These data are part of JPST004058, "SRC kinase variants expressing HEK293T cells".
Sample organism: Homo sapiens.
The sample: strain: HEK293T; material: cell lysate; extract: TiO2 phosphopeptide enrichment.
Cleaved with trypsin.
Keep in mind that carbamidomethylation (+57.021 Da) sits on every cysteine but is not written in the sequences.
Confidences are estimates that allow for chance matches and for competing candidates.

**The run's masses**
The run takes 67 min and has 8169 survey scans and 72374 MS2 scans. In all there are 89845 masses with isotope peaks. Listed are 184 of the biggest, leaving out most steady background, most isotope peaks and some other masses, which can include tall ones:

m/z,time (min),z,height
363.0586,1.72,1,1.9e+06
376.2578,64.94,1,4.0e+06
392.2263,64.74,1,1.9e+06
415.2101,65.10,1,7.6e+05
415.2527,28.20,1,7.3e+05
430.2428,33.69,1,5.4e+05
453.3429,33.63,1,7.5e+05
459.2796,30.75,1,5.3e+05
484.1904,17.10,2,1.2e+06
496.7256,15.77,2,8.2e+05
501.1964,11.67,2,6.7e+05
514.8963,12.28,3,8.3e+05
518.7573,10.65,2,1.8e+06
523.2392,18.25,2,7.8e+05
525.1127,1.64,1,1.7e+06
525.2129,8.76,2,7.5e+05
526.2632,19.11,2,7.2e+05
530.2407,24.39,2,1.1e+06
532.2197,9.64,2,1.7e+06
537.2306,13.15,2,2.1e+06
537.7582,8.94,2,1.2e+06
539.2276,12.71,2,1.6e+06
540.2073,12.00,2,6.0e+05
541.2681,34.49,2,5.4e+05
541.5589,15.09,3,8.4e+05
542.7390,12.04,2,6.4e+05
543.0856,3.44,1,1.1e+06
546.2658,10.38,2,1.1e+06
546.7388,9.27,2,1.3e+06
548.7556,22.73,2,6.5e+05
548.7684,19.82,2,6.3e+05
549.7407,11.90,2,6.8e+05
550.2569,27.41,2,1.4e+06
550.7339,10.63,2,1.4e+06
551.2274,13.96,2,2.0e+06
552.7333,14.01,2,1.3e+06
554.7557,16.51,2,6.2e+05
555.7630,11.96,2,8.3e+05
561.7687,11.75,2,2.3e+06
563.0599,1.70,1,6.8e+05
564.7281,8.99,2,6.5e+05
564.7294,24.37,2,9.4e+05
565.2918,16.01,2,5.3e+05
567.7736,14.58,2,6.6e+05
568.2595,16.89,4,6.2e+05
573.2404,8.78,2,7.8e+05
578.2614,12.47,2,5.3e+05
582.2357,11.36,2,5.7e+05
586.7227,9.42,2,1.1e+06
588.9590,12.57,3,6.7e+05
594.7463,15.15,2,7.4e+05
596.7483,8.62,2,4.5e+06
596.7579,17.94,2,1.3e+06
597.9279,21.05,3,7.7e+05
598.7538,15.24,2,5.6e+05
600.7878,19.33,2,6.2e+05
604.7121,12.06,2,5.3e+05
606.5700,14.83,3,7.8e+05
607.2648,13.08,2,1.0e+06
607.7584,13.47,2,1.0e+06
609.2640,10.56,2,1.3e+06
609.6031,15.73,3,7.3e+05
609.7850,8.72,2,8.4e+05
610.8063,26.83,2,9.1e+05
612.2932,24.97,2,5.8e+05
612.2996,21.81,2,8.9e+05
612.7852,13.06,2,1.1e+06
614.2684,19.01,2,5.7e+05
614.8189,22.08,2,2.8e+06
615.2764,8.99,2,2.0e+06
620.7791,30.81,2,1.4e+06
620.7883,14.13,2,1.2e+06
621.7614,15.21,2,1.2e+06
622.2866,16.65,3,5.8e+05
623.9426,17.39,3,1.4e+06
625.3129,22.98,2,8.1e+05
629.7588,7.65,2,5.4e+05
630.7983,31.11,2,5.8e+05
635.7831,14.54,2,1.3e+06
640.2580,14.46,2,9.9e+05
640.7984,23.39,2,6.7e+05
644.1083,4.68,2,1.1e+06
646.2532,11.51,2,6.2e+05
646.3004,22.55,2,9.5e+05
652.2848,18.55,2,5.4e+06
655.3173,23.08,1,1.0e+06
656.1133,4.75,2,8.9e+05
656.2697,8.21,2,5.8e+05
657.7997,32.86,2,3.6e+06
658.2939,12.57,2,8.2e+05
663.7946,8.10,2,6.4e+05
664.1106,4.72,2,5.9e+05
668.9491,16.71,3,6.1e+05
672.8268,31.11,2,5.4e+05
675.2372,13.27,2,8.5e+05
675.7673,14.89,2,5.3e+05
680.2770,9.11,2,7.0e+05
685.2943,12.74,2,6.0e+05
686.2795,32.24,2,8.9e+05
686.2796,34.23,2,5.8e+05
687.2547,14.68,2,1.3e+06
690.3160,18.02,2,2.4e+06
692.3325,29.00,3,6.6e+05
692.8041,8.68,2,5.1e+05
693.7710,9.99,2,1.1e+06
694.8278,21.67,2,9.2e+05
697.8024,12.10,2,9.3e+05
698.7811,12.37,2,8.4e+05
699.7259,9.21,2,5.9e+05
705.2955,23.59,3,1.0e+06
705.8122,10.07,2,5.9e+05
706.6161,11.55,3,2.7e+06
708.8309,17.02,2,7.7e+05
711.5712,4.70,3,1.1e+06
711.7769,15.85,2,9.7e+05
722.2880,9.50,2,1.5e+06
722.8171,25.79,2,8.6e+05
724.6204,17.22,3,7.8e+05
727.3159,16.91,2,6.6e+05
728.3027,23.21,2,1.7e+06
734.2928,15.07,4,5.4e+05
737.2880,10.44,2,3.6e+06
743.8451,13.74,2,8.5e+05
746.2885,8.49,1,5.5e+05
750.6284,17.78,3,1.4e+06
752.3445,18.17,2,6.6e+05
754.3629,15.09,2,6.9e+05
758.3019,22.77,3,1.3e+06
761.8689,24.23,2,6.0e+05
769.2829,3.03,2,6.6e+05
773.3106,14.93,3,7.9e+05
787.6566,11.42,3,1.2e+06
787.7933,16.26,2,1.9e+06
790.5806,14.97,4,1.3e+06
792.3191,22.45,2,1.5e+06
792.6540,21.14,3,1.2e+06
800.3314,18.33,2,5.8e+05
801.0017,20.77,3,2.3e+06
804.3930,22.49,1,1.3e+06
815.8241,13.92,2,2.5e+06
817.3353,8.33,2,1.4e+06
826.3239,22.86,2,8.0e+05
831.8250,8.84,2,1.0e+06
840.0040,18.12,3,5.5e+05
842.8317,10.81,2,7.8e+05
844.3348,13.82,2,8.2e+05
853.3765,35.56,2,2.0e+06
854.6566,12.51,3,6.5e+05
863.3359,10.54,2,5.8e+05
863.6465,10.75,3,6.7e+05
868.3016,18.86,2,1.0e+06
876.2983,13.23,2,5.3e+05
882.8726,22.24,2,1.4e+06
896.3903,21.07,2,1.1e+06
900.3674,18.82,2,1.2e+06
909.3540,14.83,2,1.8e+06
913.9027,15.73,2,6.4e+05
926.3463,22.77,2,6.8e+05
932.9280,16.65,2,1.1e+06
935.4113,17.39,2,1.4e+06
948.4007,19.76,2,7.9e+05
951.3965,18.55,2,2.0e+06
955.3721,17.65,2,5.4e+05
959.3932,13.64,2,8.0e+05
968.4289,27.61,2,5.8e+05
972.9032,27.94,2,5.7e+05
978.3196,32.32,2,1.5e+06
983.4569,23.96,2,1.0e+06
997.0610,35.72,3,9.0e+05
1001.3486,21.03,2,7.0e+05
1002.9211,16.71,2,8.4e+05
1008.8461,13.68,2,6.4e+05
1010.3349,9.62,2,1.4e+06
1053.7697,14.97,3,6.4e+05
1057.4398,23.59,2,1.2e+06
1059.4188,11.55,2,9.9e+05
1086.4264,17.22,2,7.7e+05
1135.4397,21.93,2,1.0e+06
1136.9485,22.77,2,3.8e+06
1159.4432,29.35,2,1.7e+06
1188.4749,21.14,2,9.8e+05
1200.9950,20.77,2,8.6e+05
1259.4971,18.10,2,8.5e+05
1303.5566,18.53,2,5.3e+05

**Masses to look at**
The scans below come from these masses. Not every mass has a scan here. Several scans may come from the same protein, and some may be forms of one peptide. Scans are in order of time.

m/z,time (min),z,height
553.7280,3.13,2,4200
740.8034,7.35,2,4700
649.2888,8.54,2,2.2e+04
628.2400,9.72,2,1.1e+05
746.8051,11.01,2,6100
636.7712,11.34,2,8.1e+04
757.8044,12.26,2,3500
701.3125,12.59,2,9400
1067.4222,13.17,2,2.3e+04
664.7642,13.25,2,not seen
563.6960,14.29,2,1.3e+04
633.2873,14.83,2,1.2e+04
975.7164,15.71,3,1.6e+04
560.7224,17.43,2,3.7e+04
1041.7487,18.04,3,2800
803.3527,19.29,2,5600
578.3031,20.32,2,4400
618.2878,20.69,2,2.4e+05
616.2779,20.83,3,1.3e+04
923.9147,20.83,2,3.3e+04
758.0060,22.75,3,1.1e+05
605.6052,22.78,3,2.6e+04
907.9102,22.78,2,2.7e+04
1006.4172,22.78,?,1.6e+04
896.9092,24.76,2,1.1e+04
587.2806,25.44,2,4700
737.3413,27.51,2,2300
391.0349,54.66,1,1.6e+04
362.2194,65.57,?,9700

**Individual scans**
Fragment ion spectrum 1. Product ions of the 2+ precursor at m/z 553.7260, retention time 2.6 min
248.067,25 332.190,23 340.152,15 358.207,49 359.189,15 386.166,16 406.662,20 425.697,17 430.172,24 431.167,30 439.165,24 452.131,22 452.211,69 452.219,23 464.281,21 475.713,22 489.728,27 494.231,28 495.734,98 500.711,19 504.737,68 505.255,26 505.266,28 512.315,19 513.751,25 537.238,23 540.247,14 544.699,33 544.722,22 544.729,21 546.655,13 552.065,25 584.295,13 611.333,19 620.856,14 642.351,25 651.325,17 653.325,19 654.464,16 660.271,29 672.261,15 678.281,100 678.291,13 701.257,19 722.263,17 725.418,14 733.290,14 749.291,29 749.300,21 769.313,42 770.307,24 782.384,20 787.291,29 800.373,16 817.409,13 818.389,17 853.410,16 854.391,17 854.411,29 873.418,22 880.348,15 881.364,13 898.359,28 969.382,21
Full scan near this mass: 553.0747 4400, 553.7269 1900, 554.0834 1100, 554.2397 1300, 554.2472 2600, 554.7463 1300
Proposed peptide: HAEPS(+79.97)SSPSK
Probability correct: 0.35
Next best: HAEPSSS(+79.97)PSK (confidence 0.30); HAEPSSSPS(+79.97)K (confidence 0.15); HAEPSS(+79.97)SPSK (confidence 0.10)
The peaks do not settle the modification site.
Source protein: USP6 N-terminal-like protein (USP6NL, Q92738)
Identified fragments (top candidate): prec-H3PO4²⁺ = 504.737, y5 = 505.266, prec-H2O²⁺ = 544.722, y6 = 672.261, b7-H3PO4 = 678.281, y7 = 769.313, y8-H3PO4 = 800.373, y8-H2O = 880.348, y8 = 898.359, y9 = 969.382

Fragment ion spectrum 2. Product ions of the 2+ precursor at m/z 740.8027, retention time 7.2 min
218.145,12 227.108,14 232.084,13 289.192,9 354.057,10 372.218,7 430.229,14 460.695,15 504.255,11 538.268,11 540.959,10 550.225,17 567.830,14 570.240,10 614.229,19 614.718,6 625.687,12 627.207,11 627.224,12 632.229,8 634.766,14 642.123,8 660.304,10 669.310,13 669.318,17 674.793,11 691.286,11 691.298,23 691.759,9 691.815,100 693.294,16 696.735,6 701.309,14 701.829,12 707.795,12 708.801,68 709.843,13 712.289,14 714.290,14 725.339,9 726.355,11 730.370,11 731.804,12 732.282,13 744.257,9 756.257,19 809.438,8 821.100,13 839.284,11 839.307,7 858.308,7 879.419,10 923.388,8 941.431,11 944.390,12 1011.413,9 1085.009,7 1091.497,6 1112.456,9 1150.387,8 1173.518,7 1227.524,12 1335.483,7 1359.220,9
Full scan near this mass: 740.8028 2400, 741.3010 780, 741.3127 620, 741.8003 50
Proposed peptide: SRS(+79.97)ESETSTM(+15.99)AAK
Probability correct: 0.55
Next best: S(+79.97)RSESETSTM(+15.99)AAK (confidence 0.35); SRSES(+79.97)ETSTM(+15.99)AAK (confidence 0.05)
The peaks do not settle the modification site.
Source protein: Protein ARK2N (ARK2N, Q96B23)
Identified fragments (top candidate): y3 = 289.192, y11-H3PO4²⁺ = 570.240, b5 = 627.207, b11²⁺ = 632.229, prec-H3PO4²⁺ = 691.815, prec-CH4SO²⁺ = 708.801, y7 = 725.339, prec-H2O²⁺ = 731.804, prec-NH3²⁺ = 732.282, b6 = 756.257, b7-H2O = 839.284, y9 = 941.431

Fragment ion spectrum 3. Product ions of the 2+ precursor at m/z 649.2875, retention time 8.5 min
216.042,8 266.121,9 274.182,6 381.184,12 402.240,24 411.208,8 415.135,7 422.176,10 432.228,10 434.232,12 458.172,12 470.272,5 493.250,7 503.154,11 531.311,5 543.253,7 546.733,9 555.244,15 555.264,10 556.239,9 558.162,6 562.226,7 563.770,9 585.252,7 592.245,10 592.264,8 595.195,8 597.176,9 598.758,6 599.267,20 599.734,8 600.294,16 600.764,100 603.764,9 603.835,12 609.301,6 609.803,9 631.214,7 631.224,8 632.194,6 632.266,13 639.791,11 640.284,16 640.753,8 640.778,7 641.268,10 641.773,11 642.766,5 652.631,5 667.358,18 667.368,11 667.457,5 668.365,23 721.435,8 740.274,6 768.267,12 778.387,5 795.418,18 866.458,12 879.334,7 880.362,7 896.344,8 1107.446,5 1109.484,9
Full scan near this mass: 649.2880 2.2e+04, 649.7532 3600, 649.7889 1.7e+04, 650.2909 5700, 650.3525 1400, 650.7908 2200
Proposed peptide: TSY(+79.97)AQHQQVR
Probability correct: 0.99
Source protein: Small ribosomal subunit protein eS1 (RPS3A, P61247)
Identified fragments: imm. Y(ph) = 216.042, y3 = 402.240, internal HQQV = 493.250, b4 = 503.154, y8-NH3²⁺ = 546.733, y8²⁺ = 555.244, b9²⁺ = 562.226, y9²⁺ = 598.758, prec-H3PO4²⁺ = 600.294, b5 = 631.214, prec-H2O²⁺ = 640.284, prec-NH3²⁺ = 640.778, y5 = 667.368, a6 = 740.274, b6 = 768.267, y6-NH3 = 778.387, y6 = 795.418, y7 = 866.458, b7 = 896.344, y8 = 1109.484

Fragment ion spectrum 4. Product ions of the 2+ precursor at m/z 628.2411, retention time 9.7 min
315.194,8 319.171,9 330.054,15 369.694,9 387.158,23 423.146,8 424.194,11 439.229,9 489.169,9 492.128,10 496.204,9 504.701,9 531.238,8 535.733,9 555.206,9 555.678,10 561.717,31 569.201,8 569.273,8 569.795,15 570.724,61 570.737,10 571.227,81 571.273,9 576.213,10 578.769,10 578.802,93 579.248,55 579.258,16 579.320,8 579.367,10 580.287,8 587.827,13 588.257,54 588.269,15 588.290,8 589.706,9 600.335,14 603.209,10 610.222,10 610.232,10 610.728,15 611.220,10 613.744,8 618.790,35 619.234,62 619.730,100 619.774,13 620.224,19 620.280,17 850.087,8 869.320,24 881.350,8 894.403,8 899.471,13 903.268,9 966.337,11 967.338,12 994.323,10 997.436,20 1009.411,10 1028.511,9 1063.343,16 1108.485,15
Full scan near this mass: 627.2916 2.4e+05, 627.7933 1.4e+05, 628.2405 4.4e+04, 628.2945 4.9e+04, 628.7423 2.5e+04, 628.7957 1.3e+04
Proposed peptide: DRDGY(+79.97)SYGSR
Probability correct: 0.80
Next best: DRDGYSY(+79.97)GSR (confidence 0.15)
The peaks do not settle the modification site.
Source protein: Serine/arginine-rich splicing factor 6 (SRSF6, Q13247)
Identified fragments (top candidate): y3 = 319.171, b3 = 387.158, y9-H2O²⁺ = 561.717, y5 = 569.273, y9²⁺ = 570.724, y9²⁺+i = 571.227, prec-H3PO4²⁺ = 579.248, prec-H2O²⁺ = 619.234, prec-NH3²⁺ = 619.730, y7 = 869.320, y8-H2O = 966.337, y8-NH3 = 967.338, b8 = 994.323, b9-H2O = 1063.343

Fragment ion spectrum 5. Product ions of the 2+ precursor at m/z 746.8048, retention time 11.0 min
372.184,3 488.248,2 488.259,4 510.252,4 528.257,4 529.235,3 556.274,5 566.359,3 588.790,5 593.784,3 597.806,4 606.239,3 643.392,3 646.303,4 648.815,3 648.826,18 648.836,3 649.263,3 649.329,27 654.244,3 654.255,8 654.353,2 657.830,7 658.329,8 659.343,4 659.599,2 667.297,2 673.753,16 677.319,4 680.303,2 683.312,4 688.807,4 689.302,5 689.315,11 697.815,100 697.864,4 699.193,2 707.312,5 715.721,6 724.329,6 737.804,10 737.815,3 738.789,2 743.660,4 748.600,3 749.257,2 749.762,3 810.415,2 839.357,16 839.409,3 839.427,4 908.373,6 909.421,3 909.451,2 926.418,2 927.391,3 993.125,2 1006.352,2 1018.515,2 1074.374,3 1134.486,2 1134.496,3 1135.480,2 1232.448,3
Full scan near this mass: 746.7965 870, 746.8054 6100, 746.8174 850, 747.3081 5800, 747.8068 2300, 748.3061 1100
Proposed peptide: MLRRS(+79.97)DS(+79.97)PENK
Probability correct: 0.99
Source protein: WW domain-containing adapter protein with coiled-coil (WAC, Q9BTA9)
Identified fragments: y3-H2O = 372.184, y5-H3PO4 = 556.274, y5 = 654.255, b10²⁺ = 673.753, prec-H3PO4²⁺ = 697.815, b5-NH3 = 707.312, b5 = 724.329, prec-H2O²⁺ = 737.804, b6 = 839.357, b7-H3PO4 = 908.373, b7 = 1006.352, y8-H2O = 1074.374, b9-H3PO4 = 1134.486, b9-H3PO4+i = 1135.480, b9 = 1232.448

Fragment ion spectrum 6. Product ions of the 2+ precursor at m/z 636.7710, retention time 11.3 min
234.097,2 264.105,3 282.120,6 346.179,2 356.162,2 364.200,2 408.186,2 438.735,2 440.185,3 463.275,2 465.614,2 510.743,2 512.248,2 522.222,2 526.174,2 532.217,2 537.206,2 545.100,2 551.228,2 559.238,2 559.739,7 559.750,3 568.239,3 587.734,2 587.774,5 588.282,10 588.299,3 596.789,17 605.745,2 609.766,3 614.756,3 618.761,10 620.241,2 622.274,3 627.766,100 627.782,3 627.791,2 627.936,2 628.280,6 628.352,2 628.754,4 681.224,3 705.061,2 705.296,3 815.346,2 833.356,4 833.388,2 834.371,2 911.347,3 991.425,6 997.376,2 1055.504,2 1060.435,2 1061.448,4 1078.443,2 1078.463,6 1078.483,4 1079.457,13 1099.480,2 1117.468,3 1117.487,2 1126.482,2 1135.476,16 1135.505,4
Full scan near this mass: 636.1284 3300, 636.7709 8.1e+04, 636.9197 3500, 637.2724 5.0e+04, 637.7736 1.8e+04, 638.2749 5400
Proposed peptide: HGSGTQY(+79.97)VSTR
Probability correct: 0.99
Source protein: Protein ARK2N (ARK2N, Q96B23)
Identified fragments: b3-H2O = 264.105, b3 = 282.120, b5 = 440.185, y10-H2O²⁺ = 559.238, prec-H2O²⁺ = 627.766, y5 = 705.296, y6-H2O = 815.346, y6 = 833.356, y8 = 991.425, b9 = 997.376, y9-H2O = 1060.435, y9 = 1078.463, y10-H2O = 1117.468, y10 = 1135.476

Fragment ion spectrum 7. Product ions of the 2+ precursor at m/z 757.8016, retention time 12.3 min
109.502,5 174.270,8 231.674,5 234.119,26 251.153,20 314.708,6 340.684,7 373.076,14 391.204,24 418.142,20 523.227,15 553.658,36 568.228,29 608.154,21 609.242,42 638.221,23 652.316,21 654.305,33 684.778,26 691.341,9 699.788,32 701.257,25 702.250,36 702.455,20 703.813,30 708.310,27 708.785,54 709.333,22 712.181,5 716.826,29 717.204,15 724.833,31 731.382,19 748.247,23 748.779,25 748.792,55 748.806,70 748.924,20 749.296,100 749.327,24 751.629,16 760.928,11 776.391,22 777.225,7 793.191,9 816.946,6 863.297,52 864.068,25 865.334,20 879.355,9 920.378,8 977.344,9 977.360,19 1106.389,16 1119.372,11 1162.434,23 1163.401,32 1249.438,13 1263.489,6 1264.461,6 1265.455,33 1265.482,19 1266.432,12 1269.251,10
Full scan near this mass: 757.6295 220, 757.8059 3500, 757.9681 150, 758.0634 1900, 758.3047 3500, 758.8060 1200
Proposed peptide: IHTGENPY(+79.97)ECSK
Probability correct: 0.99
Source protein: Zinc finger protein 391 (ZNF391, Q9UJN7)
Identified fragments: b2 = 251.153, b4-H2O = 391.204, y4 = 523.227, b6 = 652.316, y11²⁺ = 701.257, y5-H2O = 748.247, prec-H2O²⁺ = 748.792, prec-NH3²⁺ = 749.296, y6 = 863.297, y7 = 977.344, y8 = 1106.389, y9 = 1163.401, y10 = 1264.461

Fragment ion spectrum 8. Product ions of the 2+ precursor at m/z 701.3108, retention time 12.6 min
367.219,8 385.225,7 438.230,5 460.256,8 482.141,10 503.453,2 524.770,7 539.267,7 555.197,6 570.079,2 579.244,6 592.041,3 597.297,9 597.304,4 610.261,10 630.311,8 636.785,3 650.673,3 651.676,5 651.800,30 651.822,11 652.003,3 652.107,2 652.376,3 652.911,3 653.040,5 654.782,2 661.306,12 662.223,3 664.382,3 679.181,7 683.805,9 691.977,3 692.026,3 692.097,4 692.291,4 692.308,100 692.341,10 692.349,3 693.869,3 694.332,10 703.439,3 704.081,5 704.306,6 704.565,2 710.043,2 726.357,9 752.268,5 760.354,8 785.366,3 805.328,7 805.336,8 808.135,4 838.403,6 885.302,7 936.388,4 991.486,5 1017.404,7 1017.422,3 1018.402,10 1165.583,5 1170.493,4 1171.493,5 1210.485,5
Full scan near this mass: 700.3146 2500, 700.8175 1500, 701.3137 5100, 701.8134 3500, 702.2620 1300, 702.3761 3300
Proposed peptide: EVRPDTQY(+79.97)TGR
Probability correct: 0.85
Next best: none of these (confidence 0.15)
Source protein: 18S rRNA (guanine-N(7))-methyltransferase (BUD23, O43709)
Identified fragments: b3 = 385.225, b5 = 597.297, y10²⁺ = 636.785, prec-H2O²⁺ = 692.308, y6 = 805.328, y8 = 1017.404, b9 = 1170.493, b9+i = 1171.493, b10-NH3 = 1210.485

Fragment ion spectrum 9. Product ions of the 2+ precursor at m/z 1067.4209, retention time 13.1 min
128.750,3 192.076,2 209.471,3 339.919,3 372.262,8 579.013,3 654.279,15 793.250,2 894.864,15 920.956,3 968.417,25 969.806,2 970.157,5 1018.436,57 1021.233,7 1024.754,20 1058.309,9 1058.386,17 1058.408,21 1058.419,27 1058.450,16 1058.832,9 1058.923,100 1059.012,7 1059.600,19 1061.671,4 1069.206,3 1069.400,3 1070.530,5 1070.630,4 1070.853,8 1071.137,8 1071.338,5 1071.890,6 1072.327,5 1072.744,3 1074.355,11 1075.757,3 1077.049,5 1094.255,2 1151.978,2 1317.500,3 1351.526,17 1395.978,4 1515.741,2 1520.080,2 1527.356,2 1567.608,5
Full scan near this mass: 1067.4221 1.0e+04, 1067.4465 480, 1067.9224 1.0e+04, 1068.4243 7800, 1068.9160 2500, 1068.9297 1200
Proposed peptide: ESEEGNPVRGS(+79.97)EEDS(+79.97)PKK
Probability correct: 0.50
Next best: ES(+79.97)EEGNPVRGSEEDS(+79.97)PKK (confidence 0.05); none of these (confidence 0.45)
The peaks do not settle the modification site.
Source protein: 17S U2 SnRNP complex component HTATSF1 (HTATSF1, O43719), if the peptide is right
Identified fragments (top candidate): y3 = 372.262, y5 = 654.279, y15²⁺ = 894.864, prec-H3PO4²⁺ = 1018.436, prec-H2O²⁺ = 1058.419, prec-NH3²⁺ = 1058.923, b12 = 1351.526

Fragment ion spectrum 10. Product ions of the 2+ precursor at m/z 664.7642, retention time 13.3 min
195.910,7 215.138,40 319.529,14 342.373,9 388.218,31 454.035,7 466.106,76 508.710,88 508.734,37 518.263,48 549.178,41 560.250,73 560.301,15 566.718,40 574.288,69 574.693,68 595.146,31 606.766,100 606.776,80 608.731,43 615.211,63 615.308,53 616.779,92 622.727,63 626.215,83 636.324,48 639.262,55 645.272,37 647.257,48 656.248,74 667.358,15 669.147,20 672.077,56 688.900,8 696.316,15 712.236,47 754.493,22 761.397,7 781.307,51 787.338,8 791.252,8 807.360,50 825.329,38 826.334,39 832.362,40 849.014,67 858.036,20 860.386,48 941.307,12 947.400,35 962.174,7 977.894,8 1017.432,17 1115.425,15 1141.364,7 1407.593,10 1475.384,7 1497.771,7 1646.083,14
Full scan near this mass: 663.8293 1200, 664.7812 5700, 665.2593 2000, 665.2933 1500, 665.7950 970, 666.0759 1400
Proposed peptide: LTS(+79.97)DEEGEPSGK
Probability correct: 0.95
Source protein: RNA polymerase-associated protein LEO1 (LEO1, Q8WVC0)
Identified fragments: b2 = 215.138, y4 = 388.218, y10-H3PO4²⁺ = 508.710, y10-NH3²⁺ = 549.178, y6 = 574.288, b5 = 626.215, prec-NH3²⁺ = 656.248, y8 = 832.362, b8 = 941.307, y9 = 947.400

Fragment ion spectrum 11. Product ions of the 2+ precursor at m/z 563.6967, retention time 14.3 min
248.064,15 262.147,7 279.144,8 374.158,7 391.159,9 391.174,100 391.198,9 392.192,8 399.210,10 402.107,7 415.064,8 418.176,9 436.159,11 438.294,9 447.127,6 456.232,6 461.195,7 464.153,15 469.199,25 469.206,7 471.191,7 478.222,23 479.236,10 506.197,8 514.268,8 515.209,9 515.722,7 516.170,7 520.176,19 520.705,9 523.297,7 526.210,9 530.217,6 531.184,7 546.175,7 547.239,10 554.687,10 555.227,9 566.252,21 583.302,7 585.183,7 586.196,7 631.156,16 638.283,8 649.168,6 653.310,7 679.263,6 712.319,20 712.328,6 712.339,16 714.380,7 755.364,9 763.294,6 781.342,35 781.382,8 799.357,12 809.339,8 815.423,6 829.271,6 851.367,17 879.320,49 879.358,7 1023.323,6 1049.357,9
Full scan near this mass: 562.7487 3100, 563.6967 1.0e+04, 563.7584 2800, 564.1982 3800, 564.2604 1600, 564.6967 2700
Proposed peptide: SCS(+79.97)FSSESR
Probability correct: 0.85
Next best: SCSFS(+79.97)SESR (confidence 0.10)
The peaks do not settle the modification site.
Source protein: DENN domain-containing protein 4C (DENND4C, Q5VZ89)
Identified fragments (top candidate): b2 = 248.064, y2 = 262.147, y3-NH3 = 374.158, y7-H3PO4²⁺ = 391.174, y3 = 391.198, internal S(+79.97)FS = 402.107, b3 = 415.064, y4-NH3 = 461.195, b4-H3PO4 = 464.153, y8-H3PO4²⁺ = 471.191, y4 = 478.222, y8²⁺ = 520.176, y5-H2O = 547.239, prec-H2O²⁺ = 554.687, b5-H2O = 631.156, b5 = 649.168, y6 = 712.328, y7-H3PO4 = 781.342, y7 = 879.320

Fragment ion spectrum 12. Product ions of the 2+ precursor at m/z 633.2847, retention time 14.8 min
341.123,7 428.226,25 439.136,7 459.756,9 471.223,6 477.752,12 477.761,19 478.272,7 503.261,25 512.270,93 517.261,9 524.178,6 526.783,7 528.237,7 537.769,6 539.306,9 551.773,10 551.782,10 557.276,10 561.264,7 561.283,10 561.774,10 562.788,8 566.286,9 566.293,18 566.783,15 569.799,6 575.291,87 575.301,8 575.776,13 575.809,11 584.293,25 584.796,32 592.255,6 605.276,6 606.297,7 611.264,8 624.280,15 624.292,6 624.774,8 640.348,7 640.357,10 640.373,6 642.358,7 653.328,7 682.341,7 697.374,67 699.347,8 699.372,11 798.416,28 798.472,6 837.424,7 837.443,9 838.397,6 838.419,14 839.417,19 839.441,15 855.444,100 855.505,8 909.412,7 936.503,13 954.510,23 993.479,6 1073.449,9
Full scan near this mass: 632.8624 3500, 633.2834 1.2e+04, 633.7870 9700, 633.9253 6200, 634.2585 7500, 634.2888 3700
Proposed peptide: GSS(+79.97)VGTGTNLHR
Probability correct: 0.95
Source protein: Serine/threonine-protein kinase D1 (PRKD1, Q15139)
Identified fragments: y8²⁺ = 428.226, b6-H3PO4 = 471.223, y9²⁺ = 477.761, y10-H3PO4²⁺ = 512.270, b7-H3PO4 = 528.237, y4 = 539.306, y10²⁺ = 561.264, prec-H3PO4²⁺ = 584.293, prec-H3PO4²⁺+i = 584.796, prec-H2O²⁺ = 624.280, prec-NH3²⁺ = 624.774, y5 = 640.357, y6 = 697.374, y7 = 798.416, y8-NH3 = 838.419, y8 = 855.444, y9-H2O = 936.503, y9 = 954.510, b11-H3PO4 = 993.479, b11-H2O = 1073.449

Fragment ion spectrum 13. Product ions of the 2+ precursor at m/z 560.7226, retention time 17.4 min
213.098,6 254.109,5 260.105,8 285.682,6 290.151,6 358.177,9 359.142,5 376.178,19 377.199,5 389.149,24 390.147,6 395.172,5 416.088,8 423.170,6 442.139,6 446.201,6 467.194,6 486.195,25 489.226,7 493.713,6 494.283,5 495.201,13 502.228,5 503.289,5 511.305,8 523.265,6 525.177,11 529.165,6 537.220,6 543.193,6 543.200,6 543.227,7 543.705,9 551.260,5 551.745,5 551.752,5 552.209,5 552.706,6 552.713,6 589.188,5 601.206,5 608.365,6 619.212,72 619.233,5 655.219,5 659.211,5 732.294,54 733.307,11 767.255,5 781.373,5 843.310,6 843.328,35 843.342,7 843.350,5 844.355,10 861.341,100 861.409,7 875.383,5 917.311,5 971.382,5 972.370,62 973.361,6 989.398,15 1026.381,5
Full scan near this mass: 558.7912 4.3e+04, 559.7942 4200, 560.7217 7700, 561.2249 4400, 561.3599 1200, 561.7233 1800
Proposed peptide: MQELY(+79.97)GDGK
Probability correct: 0.99
Source protein: 17S U2 SnRNP complex component HTATSF1 (HTATSF1, O43719)
Identified fragments: b2 = 260.105, y4-H2O = 358.177, y4 = 376.178, b3 = 389.149, internal Y(+79.97)GD = 416.088, y8-H2O²⁺ = 486.195, y8²⁺ = 495.201, b4 = 502.228, internal LY(+79.97)GD = 529.165, prec-NH3²⁺ = 552.209, prec-NH3²⁺+i = 552.706, prec-NH3²⁺+i = 552.713, y5-H2O = 601.206, y5 = 619.212, y6 = 732.294, y7-H2O = 843.328, y7 = 861.341, b7 = 917.311, y8-H2O = 971.382, y8-NH3 = 972.370, y8 = 989.398

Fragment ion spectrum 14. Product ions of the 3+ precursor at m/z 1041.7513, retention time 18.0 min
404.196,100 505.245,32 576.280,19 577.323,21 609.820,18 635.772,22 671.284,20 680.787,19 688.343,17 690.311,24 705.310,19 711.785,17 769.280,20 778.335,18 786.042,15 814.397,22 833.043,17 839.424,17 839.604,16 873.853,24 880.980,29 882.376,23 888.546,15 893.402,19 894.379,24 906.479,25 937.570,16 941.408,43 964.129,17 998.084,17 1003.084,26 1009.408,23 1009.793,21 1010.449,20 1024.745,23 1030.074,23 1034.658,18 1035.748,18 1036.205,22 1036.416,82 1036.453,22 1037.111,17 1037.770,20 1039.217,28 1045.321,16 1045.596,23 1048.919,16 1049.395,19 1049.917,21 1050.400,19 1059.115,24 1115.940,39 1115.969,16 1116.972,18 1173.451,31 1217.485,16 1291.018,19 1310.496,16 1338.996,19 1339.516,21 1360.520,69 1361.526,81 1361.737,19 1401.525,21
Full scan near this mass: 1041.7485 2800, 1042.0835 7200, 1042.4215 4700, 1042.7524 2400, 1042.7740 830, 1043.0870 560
Proposed peptide: HSSNSSS(+79.97)GPVSSSSATQSSSSDVDSDATPCK
Probability correct: 0.10
Next best: HSSNSS(+79.97)SGPVSSSSATQSSSSDVDSDATPCK (confidence 0.10); HSSNS(+79.97)SSGPVSSSSATQSSSSDVDSDATPCK (confidence 0.05); HS(+79.97)SNSSSGPVSSSSATQSSSSDVDSDATPCK (confidence 0.05); none of these (confidence 0.70)
The peaks do not settle the modification site.
Source protein: Isoform 5 of Terminal nucleotidyltransferase 4B (TENT4B, Q8NDF8-5) (or a close relative), if the peptide is right
Identified fragments (top candidate): y3 = 404.196, y4 = 505.245, y5 = 576.280, b14-H3PO4²⁺ = 635.772, b15-H3PO4²⁺ = 671.284, y7 = 778.335, prec-H2O³⁺ = 1035.748, b23²⁺ = 1115.940, b24²⁺ = 1173.451, b28²⁺ = 1360.520

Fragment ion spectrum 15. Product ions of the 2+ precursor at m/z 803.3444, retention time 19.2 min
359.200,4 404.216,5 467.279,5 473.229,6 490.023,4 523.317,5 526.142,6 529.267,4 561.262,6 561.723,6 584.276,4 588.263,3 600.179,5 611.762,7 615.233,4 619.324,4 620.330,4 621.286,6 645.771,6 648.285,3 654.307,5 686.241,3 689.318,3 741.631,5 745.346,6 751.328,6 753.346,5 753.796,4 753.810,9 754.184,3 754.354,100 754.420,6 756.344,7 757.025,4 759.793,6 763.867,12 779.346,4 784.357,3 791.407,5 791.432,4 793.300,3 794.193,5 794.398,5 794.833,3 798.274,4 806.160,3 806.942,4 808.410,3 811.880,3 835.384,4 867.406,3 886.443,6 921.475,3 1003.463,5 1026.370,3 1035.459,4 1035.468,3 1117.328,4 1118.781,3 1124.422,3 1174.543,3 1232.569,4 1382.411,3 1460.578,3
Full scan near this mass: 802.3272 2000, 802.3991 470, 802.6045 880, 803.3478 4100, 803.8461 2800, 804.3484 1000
Proposed peptide: GRYEITAEDS(+79.97)QEK
Probability correct: 0.99
Source protein: Phosphorylated adapter RNA export protein (PHAX, Q9H814)
Identified fragments: y3 = 404.216, y4-H3PO4 = 473.229, y5-H3PO4 = 588.263, b5 = 619.324, y5 = 686.241, prec-H3PO4²⁺ = 754.354, b7 = 791.407, prec-NH3²⁺ = 794.833, b9 = 1035.468, b11-H3PO4 = 1232.569

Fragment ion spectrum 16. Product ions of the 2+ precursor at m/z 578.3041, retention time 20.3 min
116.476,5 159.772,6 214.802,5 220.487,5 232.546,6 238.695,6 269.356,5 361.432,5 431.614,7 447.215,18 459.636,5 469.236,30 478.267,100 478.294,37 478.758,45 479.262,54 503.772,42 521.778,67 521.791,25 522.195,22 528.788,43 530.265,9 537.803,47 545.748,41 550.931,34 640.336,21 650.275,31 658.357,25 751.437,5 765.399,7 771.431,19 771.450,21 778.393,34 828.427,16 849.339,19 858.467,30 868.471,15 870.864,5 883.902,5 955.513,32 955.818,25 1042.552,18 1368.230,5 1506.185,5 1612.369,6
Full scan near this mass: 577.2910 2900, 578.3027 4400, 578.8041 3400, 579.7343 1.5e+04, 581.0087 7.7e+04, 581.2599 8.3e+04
Proposed peptide: (+42.01)-ASPSLERPEK
Probability correct: 0.99
Source protein: KRR1 small subunit processome component homolog (KRR1, Q13601)
Identified fragments: y8²⁺ = 478.267, y9²⁺ = 521.778, y5-H2O = 640.336, y5 = 658.357, b7-H2O = 765.399, y6 = 771.431, y7 = 858.467, y8 = 955.513, y9 = 1042.552

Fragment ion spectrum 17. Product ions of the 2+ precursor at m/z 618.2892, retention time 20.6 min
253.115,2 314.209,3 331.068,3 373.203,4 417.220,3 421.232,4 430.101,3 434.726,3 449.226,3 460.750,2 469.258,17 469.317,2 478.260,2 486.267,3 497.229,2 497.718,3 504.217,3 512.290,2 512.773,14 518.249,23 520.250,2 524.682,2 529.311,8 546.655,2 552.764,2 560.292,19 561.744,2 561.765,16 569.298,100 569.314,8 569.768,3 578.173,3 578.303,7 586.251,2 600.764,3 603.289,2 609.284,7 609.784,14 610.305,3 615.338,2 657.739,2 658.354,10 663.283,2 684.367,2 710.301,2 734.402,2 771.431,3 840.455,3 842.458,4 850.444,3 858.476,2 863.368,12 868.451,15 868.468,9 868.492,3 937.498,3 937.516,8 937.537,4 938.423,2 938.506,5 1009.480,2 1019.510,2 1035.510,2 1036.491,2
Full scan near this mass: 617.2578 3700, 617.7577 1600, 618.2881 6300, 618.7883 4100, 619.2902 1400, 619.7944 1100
Against scan 16, this peptide measures about 79.97 Da heavier. Recurring here: scan 16's y5 and y6. Shifted by that mass, divided by the ion's charge: scan 16's y8²⁺ to 518.249, y9²⁺ to 561.765.
Proposed peptide: (+42.01)-ASPS(+79.97)LERPEK
Probability correct: 0.95
Source protein: KRR1 small subunit processome component homolog (KRR1, Q13601)
Identified fragments: y8-H3PO4²⁺ = 469.258, y9-H3PO4²⁺ = 512.773, y8²⁺ = 518.249, y4 = 529.311, y9-H2O²⁺ = 552.764, y9²⁺ = 561.765, prec-H3PO4²⁺ = 569.298, prec-H2O²⁺ = 609.284, y5 = 658.354, internal PS(+79.97)LER = 663.283, y6 = 771.431, y7-H3PO4 = 840.455, b7 = 863.368, y8-H3PO4 = 937.516

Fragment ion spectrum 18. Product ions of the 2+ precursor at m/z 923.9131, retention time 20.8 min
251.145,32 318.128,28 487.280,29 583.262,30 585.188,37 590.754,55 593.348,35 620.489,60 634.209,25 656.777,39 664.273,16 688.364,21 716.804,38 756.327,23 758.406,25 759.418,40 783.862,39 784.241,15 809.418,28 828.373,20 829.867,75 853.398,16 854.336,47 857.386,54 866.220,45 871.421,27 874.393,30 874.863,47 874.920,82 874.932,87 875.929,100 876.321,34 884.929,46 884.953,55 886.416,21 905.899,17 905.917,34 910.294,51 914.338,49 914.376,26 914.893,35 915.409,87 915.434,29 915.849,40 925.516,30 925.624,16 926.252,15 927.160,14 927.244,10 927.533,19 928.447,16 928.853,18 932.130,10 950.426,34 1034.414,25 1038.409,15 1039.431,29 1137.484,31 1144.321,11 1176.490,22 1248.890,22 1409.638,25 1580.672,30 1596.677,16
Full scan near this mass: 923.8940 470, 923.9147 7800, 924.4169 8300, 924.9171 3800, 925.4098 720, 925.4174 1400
Proposed peptide: HLSTPSSVS(+79.97)PEPQDSAK
Probability correct: 0.90
Source protein: Rho guanine nucleotide exchange factor 12 (ARHGEF12, Q9NZN5)
Identified fragments: b8 = 809.418, y8-H2O = 853.398, y8 = 871.421, prec-H3PO4²⁺ = 874.932, prec-H2O²⁺ = 914.893, prec-NH3²⁺ = 915.409, y9 = 1038.409, y10 = 1137.484, y15 = 1596.677

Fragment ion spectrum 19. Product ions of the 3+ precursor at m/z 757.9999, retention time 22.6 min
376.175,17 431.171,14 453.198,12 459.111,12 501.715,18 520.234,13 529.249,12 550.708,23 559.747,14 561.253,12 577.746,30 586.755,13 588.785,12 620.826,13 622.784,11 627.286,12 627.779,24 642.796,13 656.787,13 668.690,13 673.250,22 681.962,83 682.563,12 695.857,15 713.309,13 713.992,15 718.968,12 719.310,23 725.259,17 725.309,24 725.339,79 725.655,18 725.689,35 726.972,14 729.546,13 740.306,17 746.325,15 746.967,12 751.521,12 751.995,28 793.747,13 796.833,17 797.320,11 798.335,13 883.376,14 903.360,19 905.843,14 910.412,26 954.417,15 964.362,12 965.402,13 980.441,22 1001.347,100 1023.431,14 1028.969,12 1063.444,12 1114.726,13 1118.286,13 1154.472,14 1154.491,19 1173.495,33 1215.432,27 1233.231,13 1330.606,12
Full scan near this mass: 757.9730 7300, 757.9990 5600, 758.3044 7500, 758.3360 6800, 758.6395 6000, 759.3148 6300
Proposed peptide: VEHGSGLTRT(+79.97)PSSEEIS(+79.97)PTK
Probability correct: 0.30
Next best: VEHGS(+79.97)GLTRTPSSEEIS(+79.97)PTK (confidence 0.15); VEHGSGLT(+79.97)RTPSSEEIS(+79.97)PTK (confidence 0.10); VEHGSGLTRT(+79.97)PSS(+79.97)EEISPTK (confidence 0.05); none of these (confidence 0.40)
The peaks do not settle the modification site.
Source protein: RalA-binding protein 1 (RALBP1, Q15311), if the peptide is right
Identified fragments (top candidate): b10²⁺ = 559.747, y10²⁺ = 577.746, b12-H2O²⁺ = 642.796, y18³⁺ = 681.962, prec-H3PO4³⁺ = 725.339, y12²⁺ = 746.325, prec-H2O³⁺ = 751.995, y13²⁺ = 796.833, y7 = 883.376, b19²⁺ = 1063.444, y10 = 1154.491

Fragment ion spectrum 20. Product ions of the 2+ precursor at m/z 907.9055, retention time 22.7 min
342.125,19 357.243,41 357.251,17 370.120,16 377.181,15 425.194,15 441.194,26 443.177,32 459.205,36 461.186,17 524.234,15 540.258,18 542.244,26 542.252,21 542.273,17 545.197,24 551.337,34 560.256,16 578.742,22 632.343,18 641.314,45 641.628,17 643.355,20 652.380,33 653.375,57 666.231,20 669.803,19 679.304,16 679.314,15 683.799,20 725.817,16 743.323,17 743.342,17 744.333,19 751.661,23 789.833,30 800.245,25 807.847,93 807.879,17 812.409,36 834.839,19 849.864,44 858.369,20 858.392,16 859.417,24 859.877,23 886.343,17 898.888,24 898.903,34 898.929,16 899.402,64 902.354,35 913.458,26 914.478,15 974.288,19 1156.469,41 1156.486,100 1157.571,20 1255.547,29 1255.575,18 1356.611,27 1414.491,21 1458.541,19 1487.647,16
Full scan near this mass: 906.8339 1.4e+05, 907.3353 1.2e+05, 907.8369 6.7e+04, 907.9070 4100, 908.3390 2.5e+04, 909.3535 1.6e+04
Proposed peptide: VTEETVY(+79.97)TCTGHPLK
Probability correct: 0.99
Source protein: Replication factor C subunit 5 (RFC5, P40937)
Identified fragments: y3 = 357.251, b4-H2O = 441.194, b4 = 459.205, internal TEET = 461.186, b5-H2O = 542.244, internal TVY(+79.97)T = 545.197, y5 = 551.337, b5 = 560.256, y9²⁺ = 578.742, b6-H2O = 641.314, y6 = 652.380, y11-H2O²⁺ = 669.803, y12²⁺ = 743.323, y13²⁺ = 807.847, y7 = 812.409, b14²⁺ = 834.839, y14-NH3²⁺ = 849.864, y14²⁺ = 858.369, prec-H2O²⁺ = 898.903, prec-NH3²⁺ = 899.402, b7 = 902.354, y8 = 913.458, y9 = 1156.486, y10 = 1255.547, y11 = 1356.611, b12 = 1458.541

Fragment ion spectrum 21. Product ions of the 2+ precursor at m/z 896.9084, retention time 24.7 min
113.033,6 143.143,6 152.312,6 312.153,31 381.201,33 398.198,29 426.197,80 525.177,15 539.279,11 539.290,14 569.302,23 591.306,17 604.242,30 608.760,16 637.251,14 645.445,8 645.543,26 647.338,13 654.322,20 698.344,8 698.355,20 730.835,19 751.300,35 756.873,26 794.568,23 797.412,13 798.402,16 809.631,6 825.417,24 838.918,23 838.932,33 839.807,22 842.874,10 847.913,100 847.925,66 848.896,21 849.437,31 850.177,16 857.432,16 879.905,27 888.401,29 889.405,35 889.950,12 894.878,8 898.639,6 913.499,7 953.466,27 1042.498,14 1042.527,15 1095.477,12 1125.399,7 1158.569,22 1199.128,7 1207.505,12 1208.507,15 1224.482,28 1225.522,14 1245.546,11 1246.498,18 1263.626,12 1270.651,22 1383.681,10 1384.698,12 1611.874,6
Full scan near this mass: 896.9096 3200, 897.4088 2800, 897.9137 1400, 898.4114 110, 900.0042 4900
Proposed peptide: S(+79.97)LENLNSGTVEPTHSK
Probability correct: 0.99
Source protein: Bifunctional 3'-5' exonuclease/ATP-dependent helicase WRN (WRN, Q14191)
Identified fragments: b3-H3PO4 = 312.153, b4-H3PO4 = 426.197, b5-H3PO4 = 539.279, y5 = 569.302, b5 = 637.251, y6 = 698.344, b6 = 751.300, y14²⁺ = 756.873, y7 = 797.412, prec-H3PO4²⁺ = 847.925, prec-NH3²⁺ = 888.401, b10 = 1095.477, y13 = 1383.681

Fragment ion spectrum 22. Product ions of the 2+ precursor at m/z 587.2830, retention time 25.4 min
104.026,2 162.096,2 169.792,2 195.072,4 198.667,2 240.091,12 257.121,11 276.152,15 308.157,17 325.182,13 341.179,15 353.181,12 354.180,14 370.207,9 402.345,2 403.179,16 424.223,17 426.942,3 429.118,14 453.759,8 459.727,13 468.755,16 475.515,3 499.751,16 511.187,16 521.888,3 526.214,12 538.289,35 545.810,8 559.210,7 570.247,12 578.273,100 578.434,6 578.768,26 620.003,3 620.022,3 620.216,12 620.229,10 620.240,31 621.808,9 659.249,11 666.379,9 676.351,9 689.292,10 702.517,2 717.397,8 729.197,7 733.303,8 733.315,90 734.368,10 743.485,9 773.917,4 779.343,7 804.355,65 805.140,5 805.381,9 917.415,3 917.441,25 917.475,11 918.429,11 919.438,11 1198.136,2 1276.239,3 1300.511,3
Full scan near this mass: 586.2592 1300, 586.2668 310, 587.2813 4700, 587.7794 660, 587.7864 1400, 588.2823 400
Proposed peptide: QQLALY(+79.97)TEK
Probability correct: 0.99
Source protein: Alpha-taxilin (TXLNA, P40222)
Identified fragments: b2 = 257.121, y2 = 276.152, b3-NH3 = 353.181, b3 = 370.207, b4-NH3 = 424.223, prec-H3PO4²⁺ = 538.289, prec-H2O²⁺ = 578.273, prec-NH3²⁺ = 578.768, y4 = 620.229, y5 = 733.315, b6-H2O = 779.343, y6 = 804.355, y7 = 917.441

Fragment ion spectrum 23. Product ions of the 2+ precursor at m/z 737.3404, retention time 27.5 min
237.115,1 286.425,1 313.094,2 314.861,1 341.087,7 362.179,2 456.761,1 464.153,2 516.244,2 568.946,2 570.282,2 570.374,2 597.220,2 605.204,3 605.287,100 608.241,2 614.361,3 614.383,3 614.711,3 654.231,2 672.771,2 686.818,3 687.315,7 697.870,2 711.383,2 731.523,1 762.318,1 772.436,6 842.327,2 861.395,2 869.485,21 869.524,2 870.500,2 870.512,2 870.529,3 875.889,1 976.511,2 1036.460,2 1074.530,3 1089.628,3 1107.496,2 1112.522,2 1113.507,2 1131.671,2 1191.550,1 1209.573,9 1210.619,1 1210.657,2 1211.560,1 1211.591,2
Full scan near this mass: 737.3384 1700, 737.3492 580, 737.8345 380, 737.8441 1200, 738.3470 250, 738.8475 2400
Proposed peptide: TYPY(+79.97)PGTPITQR
Probability correct: 0.99
Source protein: F-box only protein 42 (FBXO42, Q6P3S6)
Identified fragments: b4 = 605.204, y10²⁺ = 605.287, y5 = 614.361, y11²⁺ = 686.818, y7 = 772.436, b7-H2O = 842.327, y8 = 869.485, y9 = 1112.522, y10-H2O = 1191.550, y10 = 1209.573

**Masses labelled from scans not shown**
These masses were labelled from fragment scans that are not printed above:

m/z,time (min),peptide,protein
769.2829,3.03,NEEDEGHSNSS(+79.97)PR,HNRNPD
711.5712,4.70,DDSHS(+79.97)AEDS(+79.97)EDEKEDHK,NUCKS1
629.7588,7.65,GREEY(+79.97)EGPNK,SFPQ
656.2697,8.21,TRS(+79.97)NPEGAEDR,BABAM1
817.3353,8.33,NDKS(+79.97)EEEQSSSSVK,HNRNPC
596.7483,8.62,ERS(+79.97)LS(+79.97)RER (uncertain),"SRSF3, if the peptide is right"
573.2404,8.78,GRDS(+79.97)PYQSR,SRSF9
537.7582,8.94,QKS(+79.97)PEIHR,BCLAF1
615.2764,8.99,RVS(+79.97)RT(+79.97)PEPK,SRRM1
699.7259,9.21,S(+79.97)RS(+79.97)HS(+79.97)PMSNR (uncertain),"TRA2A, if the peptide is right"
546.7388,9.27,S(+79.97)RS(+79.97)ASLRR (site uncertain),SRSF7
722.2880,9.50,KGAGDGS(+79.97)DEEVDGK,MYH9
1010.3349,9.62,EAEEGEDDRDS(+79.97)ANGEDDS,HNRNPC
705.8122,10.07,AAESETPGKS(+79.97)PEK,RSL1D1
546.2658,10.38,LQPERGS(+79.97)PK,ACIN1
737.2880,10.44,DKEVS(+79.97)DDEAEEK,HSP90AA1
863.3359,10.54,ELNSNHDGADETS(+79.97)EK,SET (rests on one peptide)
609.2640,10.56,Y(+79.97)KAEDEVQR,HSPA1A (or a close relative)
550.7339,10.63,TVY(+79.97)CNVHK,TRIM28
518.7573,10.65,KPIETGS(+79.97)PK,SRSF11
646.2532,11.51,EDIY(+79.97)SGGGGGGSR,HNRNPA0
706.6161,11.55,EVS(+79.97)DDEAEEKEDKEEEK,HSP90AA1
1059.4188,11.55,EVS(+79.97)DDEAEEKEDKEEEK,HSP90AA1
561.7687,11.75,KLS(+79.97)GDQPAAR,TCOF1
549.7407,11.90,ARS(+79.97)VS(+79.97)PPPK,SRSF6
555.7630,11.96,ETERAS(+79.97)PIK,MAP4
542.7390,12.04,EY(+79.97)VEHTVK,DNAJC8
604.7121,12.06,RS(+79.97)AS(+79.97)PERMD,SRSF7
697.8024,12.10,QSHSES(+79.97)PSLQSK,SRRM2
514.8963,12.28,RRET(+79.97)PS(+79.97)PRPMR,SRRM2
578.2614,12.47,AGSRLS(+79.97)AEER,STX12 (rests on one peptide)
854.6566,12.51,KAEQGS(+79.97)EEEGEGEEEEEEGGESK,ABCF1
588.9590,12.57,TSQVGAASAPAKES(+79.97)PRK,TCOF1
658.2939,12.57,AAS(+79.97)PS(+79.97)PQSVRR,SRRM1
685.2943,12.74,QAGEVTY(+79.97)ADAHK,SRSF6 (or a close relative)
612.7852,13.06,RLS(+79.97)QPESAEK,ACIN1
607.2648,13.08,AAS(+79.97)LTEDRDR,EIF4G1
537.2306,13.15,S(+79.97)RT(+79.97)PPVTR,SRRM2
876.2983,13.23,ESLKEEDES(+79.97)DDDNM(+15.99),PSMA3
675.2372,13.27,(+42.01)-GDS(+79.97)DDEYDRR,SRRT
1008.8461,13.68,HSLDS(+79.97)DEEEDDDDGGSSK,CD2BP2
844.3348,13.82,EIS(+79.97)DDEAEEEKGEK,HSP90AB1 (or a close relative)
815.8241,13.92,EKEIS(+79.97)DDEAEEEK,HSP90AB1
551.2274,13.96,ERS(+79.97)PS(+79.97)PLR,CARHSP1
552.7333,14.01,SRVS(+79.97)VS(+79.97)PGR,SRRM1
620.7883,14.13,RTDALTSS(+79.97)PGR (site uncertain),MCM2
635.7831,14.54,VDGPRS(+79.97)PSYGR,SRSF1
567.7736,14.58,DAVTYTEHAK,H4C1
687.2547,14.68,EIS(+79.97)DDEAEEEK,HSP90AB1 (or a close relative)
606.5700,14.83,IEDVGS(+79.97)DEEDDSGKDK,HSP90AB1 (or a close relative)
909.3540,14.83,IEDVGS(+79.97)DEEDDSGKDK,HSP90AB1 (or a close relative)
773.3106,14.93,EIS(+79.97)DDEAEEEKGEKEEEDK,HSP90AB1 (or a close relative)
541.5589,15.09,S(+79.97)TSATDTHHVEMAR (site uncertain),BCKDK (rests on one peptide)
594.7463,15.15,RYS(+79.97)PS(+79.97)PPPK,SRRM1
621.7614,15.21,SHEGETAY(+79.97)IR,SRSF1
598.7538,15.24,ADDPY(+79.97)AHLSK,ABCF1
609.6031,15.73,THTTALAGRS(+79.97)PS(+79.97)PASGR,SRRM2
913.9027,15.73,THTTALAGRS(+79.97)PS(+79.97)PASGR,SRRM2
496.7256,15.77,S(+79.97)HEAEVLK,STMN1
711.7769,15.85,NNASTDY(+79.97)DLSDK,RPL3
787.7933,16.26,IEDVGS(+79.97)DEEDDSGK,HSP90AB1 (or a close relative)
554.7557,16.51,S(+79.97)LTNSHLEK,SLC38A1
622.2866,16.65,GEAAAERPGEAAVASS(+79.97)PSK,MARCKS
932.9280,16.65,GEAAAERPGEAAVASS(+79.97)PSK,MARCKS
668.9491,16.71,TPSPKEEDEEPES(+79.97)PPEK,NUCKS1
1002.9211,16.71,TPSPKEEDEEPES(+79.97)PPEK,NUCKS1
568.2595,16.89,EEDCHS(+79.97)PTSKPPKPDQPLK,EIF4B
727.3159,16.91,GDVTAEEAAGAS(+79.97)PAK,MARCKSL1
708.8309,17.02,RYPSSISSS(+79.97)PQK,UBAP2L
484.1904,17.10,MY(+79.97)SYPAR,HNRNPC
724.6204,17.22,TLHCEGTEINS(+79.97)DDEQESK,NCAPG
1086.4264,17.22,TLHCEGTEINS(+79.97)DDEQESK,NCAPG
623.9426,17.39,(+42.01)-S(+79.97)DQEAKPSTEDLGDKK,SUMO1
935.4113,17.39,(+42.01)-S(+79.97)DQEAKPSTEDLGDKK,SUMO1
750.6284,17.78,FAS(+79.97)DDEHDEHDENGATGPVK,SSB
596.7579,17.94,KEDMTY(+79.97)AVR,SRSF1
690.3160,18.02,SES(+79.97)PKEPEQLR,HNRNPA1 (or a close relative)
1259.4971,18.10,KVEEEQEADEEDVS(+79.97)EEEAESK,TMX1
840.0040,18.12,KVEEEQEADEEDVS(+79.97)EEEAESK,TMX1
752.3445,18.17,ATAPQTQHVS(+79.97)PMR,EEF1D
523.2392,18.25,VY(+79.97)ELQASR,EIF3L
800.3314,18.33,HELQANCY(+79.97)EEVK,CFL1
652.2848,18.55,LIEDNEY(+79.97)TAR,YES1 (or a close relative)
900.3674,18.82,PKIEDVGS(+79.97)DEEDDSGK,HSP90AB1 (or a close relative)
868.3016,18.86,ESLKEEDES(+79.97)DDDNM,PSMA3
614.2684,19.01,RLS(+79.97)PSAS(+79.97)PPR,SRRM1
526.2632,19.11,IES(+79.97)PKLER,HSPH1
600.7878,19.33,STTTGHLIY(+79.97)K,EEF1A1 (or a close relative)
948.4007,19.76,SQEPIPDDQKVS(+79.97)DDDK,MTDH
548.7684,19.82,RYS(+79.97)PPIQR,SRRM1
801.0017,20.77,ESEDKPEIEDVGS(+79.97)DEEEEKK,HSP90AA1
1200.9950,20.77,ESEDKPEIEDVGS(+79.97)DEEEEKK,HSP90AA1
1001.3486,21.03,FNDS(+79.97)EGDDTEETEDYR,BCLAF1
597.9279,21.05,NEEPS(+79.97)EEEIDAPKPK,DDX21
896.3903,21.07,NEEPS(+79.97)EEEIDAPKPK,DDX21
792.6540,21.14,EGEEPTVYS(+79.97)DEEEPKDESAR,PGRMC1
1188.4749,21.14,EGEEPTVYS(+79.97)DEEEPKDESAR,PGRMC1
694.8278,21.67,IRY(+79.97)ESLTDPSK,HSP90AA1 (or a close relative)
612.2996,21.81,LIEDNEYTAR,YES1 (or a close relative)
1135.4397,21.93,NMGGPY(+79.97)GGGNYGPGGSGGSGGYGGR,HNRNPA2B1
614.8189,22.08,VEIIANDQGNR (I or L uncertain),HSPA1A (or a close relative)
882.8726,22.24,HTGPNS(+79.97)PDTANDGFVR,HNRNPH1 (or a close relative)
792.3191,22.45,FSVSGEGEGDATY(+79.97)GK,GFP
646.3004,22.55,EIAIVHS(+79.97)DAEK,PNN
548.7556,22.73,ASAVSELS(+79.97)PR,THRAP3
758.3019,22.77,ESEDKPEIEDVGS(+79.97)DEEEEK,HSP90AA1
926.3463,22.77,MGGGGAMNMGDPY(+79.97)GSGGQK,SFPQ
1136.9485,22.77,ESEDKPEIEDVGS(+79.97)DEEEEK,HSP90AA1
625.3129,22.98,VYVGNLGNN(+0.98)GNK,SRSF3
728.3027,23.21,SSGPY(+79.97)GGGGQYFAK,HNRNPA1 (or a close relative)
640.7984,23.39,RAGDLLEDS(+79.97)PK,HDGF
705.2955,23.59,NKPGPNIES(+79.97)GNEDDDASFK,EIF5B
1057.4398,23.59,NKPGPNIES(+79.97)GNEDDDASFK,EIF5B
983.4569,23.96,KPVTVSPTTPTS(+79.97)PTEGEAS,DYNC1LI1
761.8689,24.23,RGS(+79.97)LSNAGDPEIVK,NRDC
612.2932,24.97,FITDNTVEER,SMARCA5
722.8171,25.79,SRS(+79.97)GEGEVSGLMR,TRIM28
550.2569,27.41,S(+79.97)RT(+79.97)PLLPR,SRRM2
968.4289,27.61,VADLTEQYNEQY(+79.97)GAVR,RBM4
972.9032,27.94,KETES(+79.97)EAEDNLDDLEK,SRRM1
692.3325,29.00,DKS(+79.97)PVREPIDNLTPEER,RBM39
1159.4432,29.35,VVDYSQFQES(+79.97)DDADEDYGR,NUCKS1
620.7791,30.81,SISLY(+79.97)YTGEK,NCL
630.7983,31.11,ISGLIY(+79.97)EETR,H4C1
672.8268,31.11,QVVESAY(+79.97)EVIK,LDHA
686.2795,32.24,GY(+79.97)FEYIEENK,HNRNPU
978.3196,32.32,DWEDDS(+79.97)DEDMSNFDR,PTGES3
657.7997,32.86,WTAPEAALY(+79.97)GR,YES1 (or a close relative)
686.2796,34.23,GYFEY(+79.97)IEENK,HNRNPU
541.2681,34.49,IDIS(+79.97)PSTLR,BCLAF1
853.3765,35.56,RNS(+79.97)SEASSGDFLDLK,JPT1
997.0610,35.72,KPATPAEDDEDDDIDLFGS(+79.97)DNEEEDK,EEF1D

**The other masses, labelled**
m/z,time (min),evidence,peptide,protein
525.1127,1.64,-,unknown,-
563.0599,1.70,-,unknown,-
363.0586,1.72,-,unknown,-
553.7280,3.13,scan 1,HAEPS(+79.97)SSPSK (site uncertain),USP6NL
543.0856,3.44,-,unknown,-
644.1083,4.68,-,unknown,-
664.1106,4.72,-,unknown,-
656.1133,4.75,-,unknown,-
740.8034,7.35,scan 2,SRS(+79.97)ESETSTM(+15.99)AAK (site uncertain),ARK2N
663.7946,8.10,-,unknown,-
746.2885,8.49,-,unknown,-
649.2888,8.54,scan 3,TSY(+79.97)AQHQQVR,RPS3A
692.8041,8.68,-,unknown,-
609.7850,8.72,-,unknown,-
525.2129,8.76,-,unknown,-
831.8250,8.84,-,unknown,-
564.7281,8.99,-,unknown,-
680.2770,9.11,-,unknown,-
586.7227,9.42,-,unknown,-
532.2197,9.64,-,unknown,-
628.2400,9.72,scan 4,DRDGY(+79.97)SYGSR (site uncertain),SRSF6
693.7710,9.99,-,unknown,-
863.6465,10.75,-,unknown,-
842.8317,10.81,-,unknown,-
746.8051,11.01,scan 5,MLRRS(+79.97)DS(+79.97)PENK,WAC
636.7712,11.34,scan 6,HGSGTQY(+79.97)VSTR,ARK2N
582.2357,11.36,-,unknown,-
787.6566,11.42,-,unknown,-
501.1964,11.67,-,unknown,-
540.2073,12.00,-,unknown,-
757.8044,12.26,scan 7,IHTGENPY(+79.97)ECSK,ZNF391
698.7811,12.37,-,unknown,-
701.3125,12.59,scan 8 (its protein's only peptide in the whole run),EVRPDTQY(+79.97)TGR,BUD23 (rests on one peptide)
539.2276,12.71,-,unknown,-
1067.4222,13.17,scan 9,ESEEGNPVRGS(+79.97)EEDS(+79.97)PKK (uncertain),"HTATSF1, if the peptide is right"
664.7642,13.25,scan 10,LTS(+79.97)DEEGEPSGK,LEO1
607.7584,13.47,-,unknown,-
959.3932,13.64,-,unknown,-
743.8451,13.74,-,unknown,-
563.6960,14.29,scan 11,SCS(+79.97)FSSESR (site uncertain),DENND4C
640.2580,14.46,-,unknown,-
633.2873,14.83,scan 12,GSS(+79.97)VGTGTNLHR,PRKD1
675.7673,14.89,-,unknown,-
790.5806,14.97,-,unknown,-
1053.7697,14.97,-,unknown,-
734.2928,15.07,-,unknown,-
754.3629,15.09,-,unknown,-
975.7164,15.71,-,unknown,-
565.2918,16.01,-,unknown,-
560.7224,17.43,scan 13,MQELY(+79.97)GDGK,HTATSF1
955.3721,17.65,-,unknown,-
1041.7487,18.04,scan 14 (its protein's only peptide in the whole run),HSSNSSS(+79.97)GPVSSSSATQSSSSDVDSDATPCK (only a guess),"TENT4B (or a close relative), if the peptide is right (rests on one peptide)"
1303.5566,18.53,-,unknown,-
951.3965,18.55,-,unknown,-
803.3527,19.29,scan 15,GRYEITAEDS(+79.97)QEK,PHAX
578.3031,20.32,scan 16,(+42.01)-ASPSLERPEK,KRR1
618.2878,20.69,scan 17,(+42.01)-ASPS(+79.97)LERPEK,KRR1
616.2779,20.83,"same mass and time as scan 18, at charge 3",HLSTPSSVS(+79.97)PEPQDSAK,ARHGEF12
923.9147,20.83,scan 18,HLSTPSSVS(+79.97)PEPQDSAK,ARHGEF12
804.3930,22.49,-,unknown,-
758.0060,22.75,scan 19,VEHGSGLTRT(+79.97)PSSEEIS(+79.97)PTK (only a guess),"RALBP1, if the peptide is right"
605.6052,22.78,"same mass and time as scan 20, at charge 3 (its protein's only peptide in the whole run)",VTEETVY(+79.97)TCTGHPLK,RFC5 (rests on one peptide)
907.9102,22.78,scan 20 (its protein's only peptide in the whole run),VTEETVY(+79.97)TCTGHPLK,RFC5 (rests on one peptide)
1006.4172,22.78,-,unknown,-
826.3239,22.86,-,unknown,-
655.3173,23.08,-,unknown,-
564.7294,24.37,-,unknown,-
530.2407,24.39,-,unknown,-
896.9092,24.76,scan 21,S(+79.97)LENLNSGTVEPTHSK,WRN
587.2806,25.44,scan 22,QQLALY(+79.97)TEK,TXLNA
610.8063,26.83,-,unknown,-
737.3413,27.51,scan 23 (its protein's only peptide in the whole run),TYPY(+79.97)PGTPITQR,FBXO42 (rests on one peptide)
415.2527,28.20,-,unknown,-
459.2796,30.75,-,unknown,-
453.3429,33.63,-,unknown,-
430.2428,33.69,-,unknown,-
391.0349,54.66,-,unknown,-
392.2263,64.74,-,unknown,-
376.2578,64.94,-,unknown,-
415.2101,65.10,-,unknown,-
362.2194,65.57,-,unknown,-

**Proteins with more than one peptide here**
- Scans 2 and 6: 2 peptides of Protein ARK2N (ARK2N, Q96B23). These scans cover residues 143-155 and 359-369 of its 404 residues.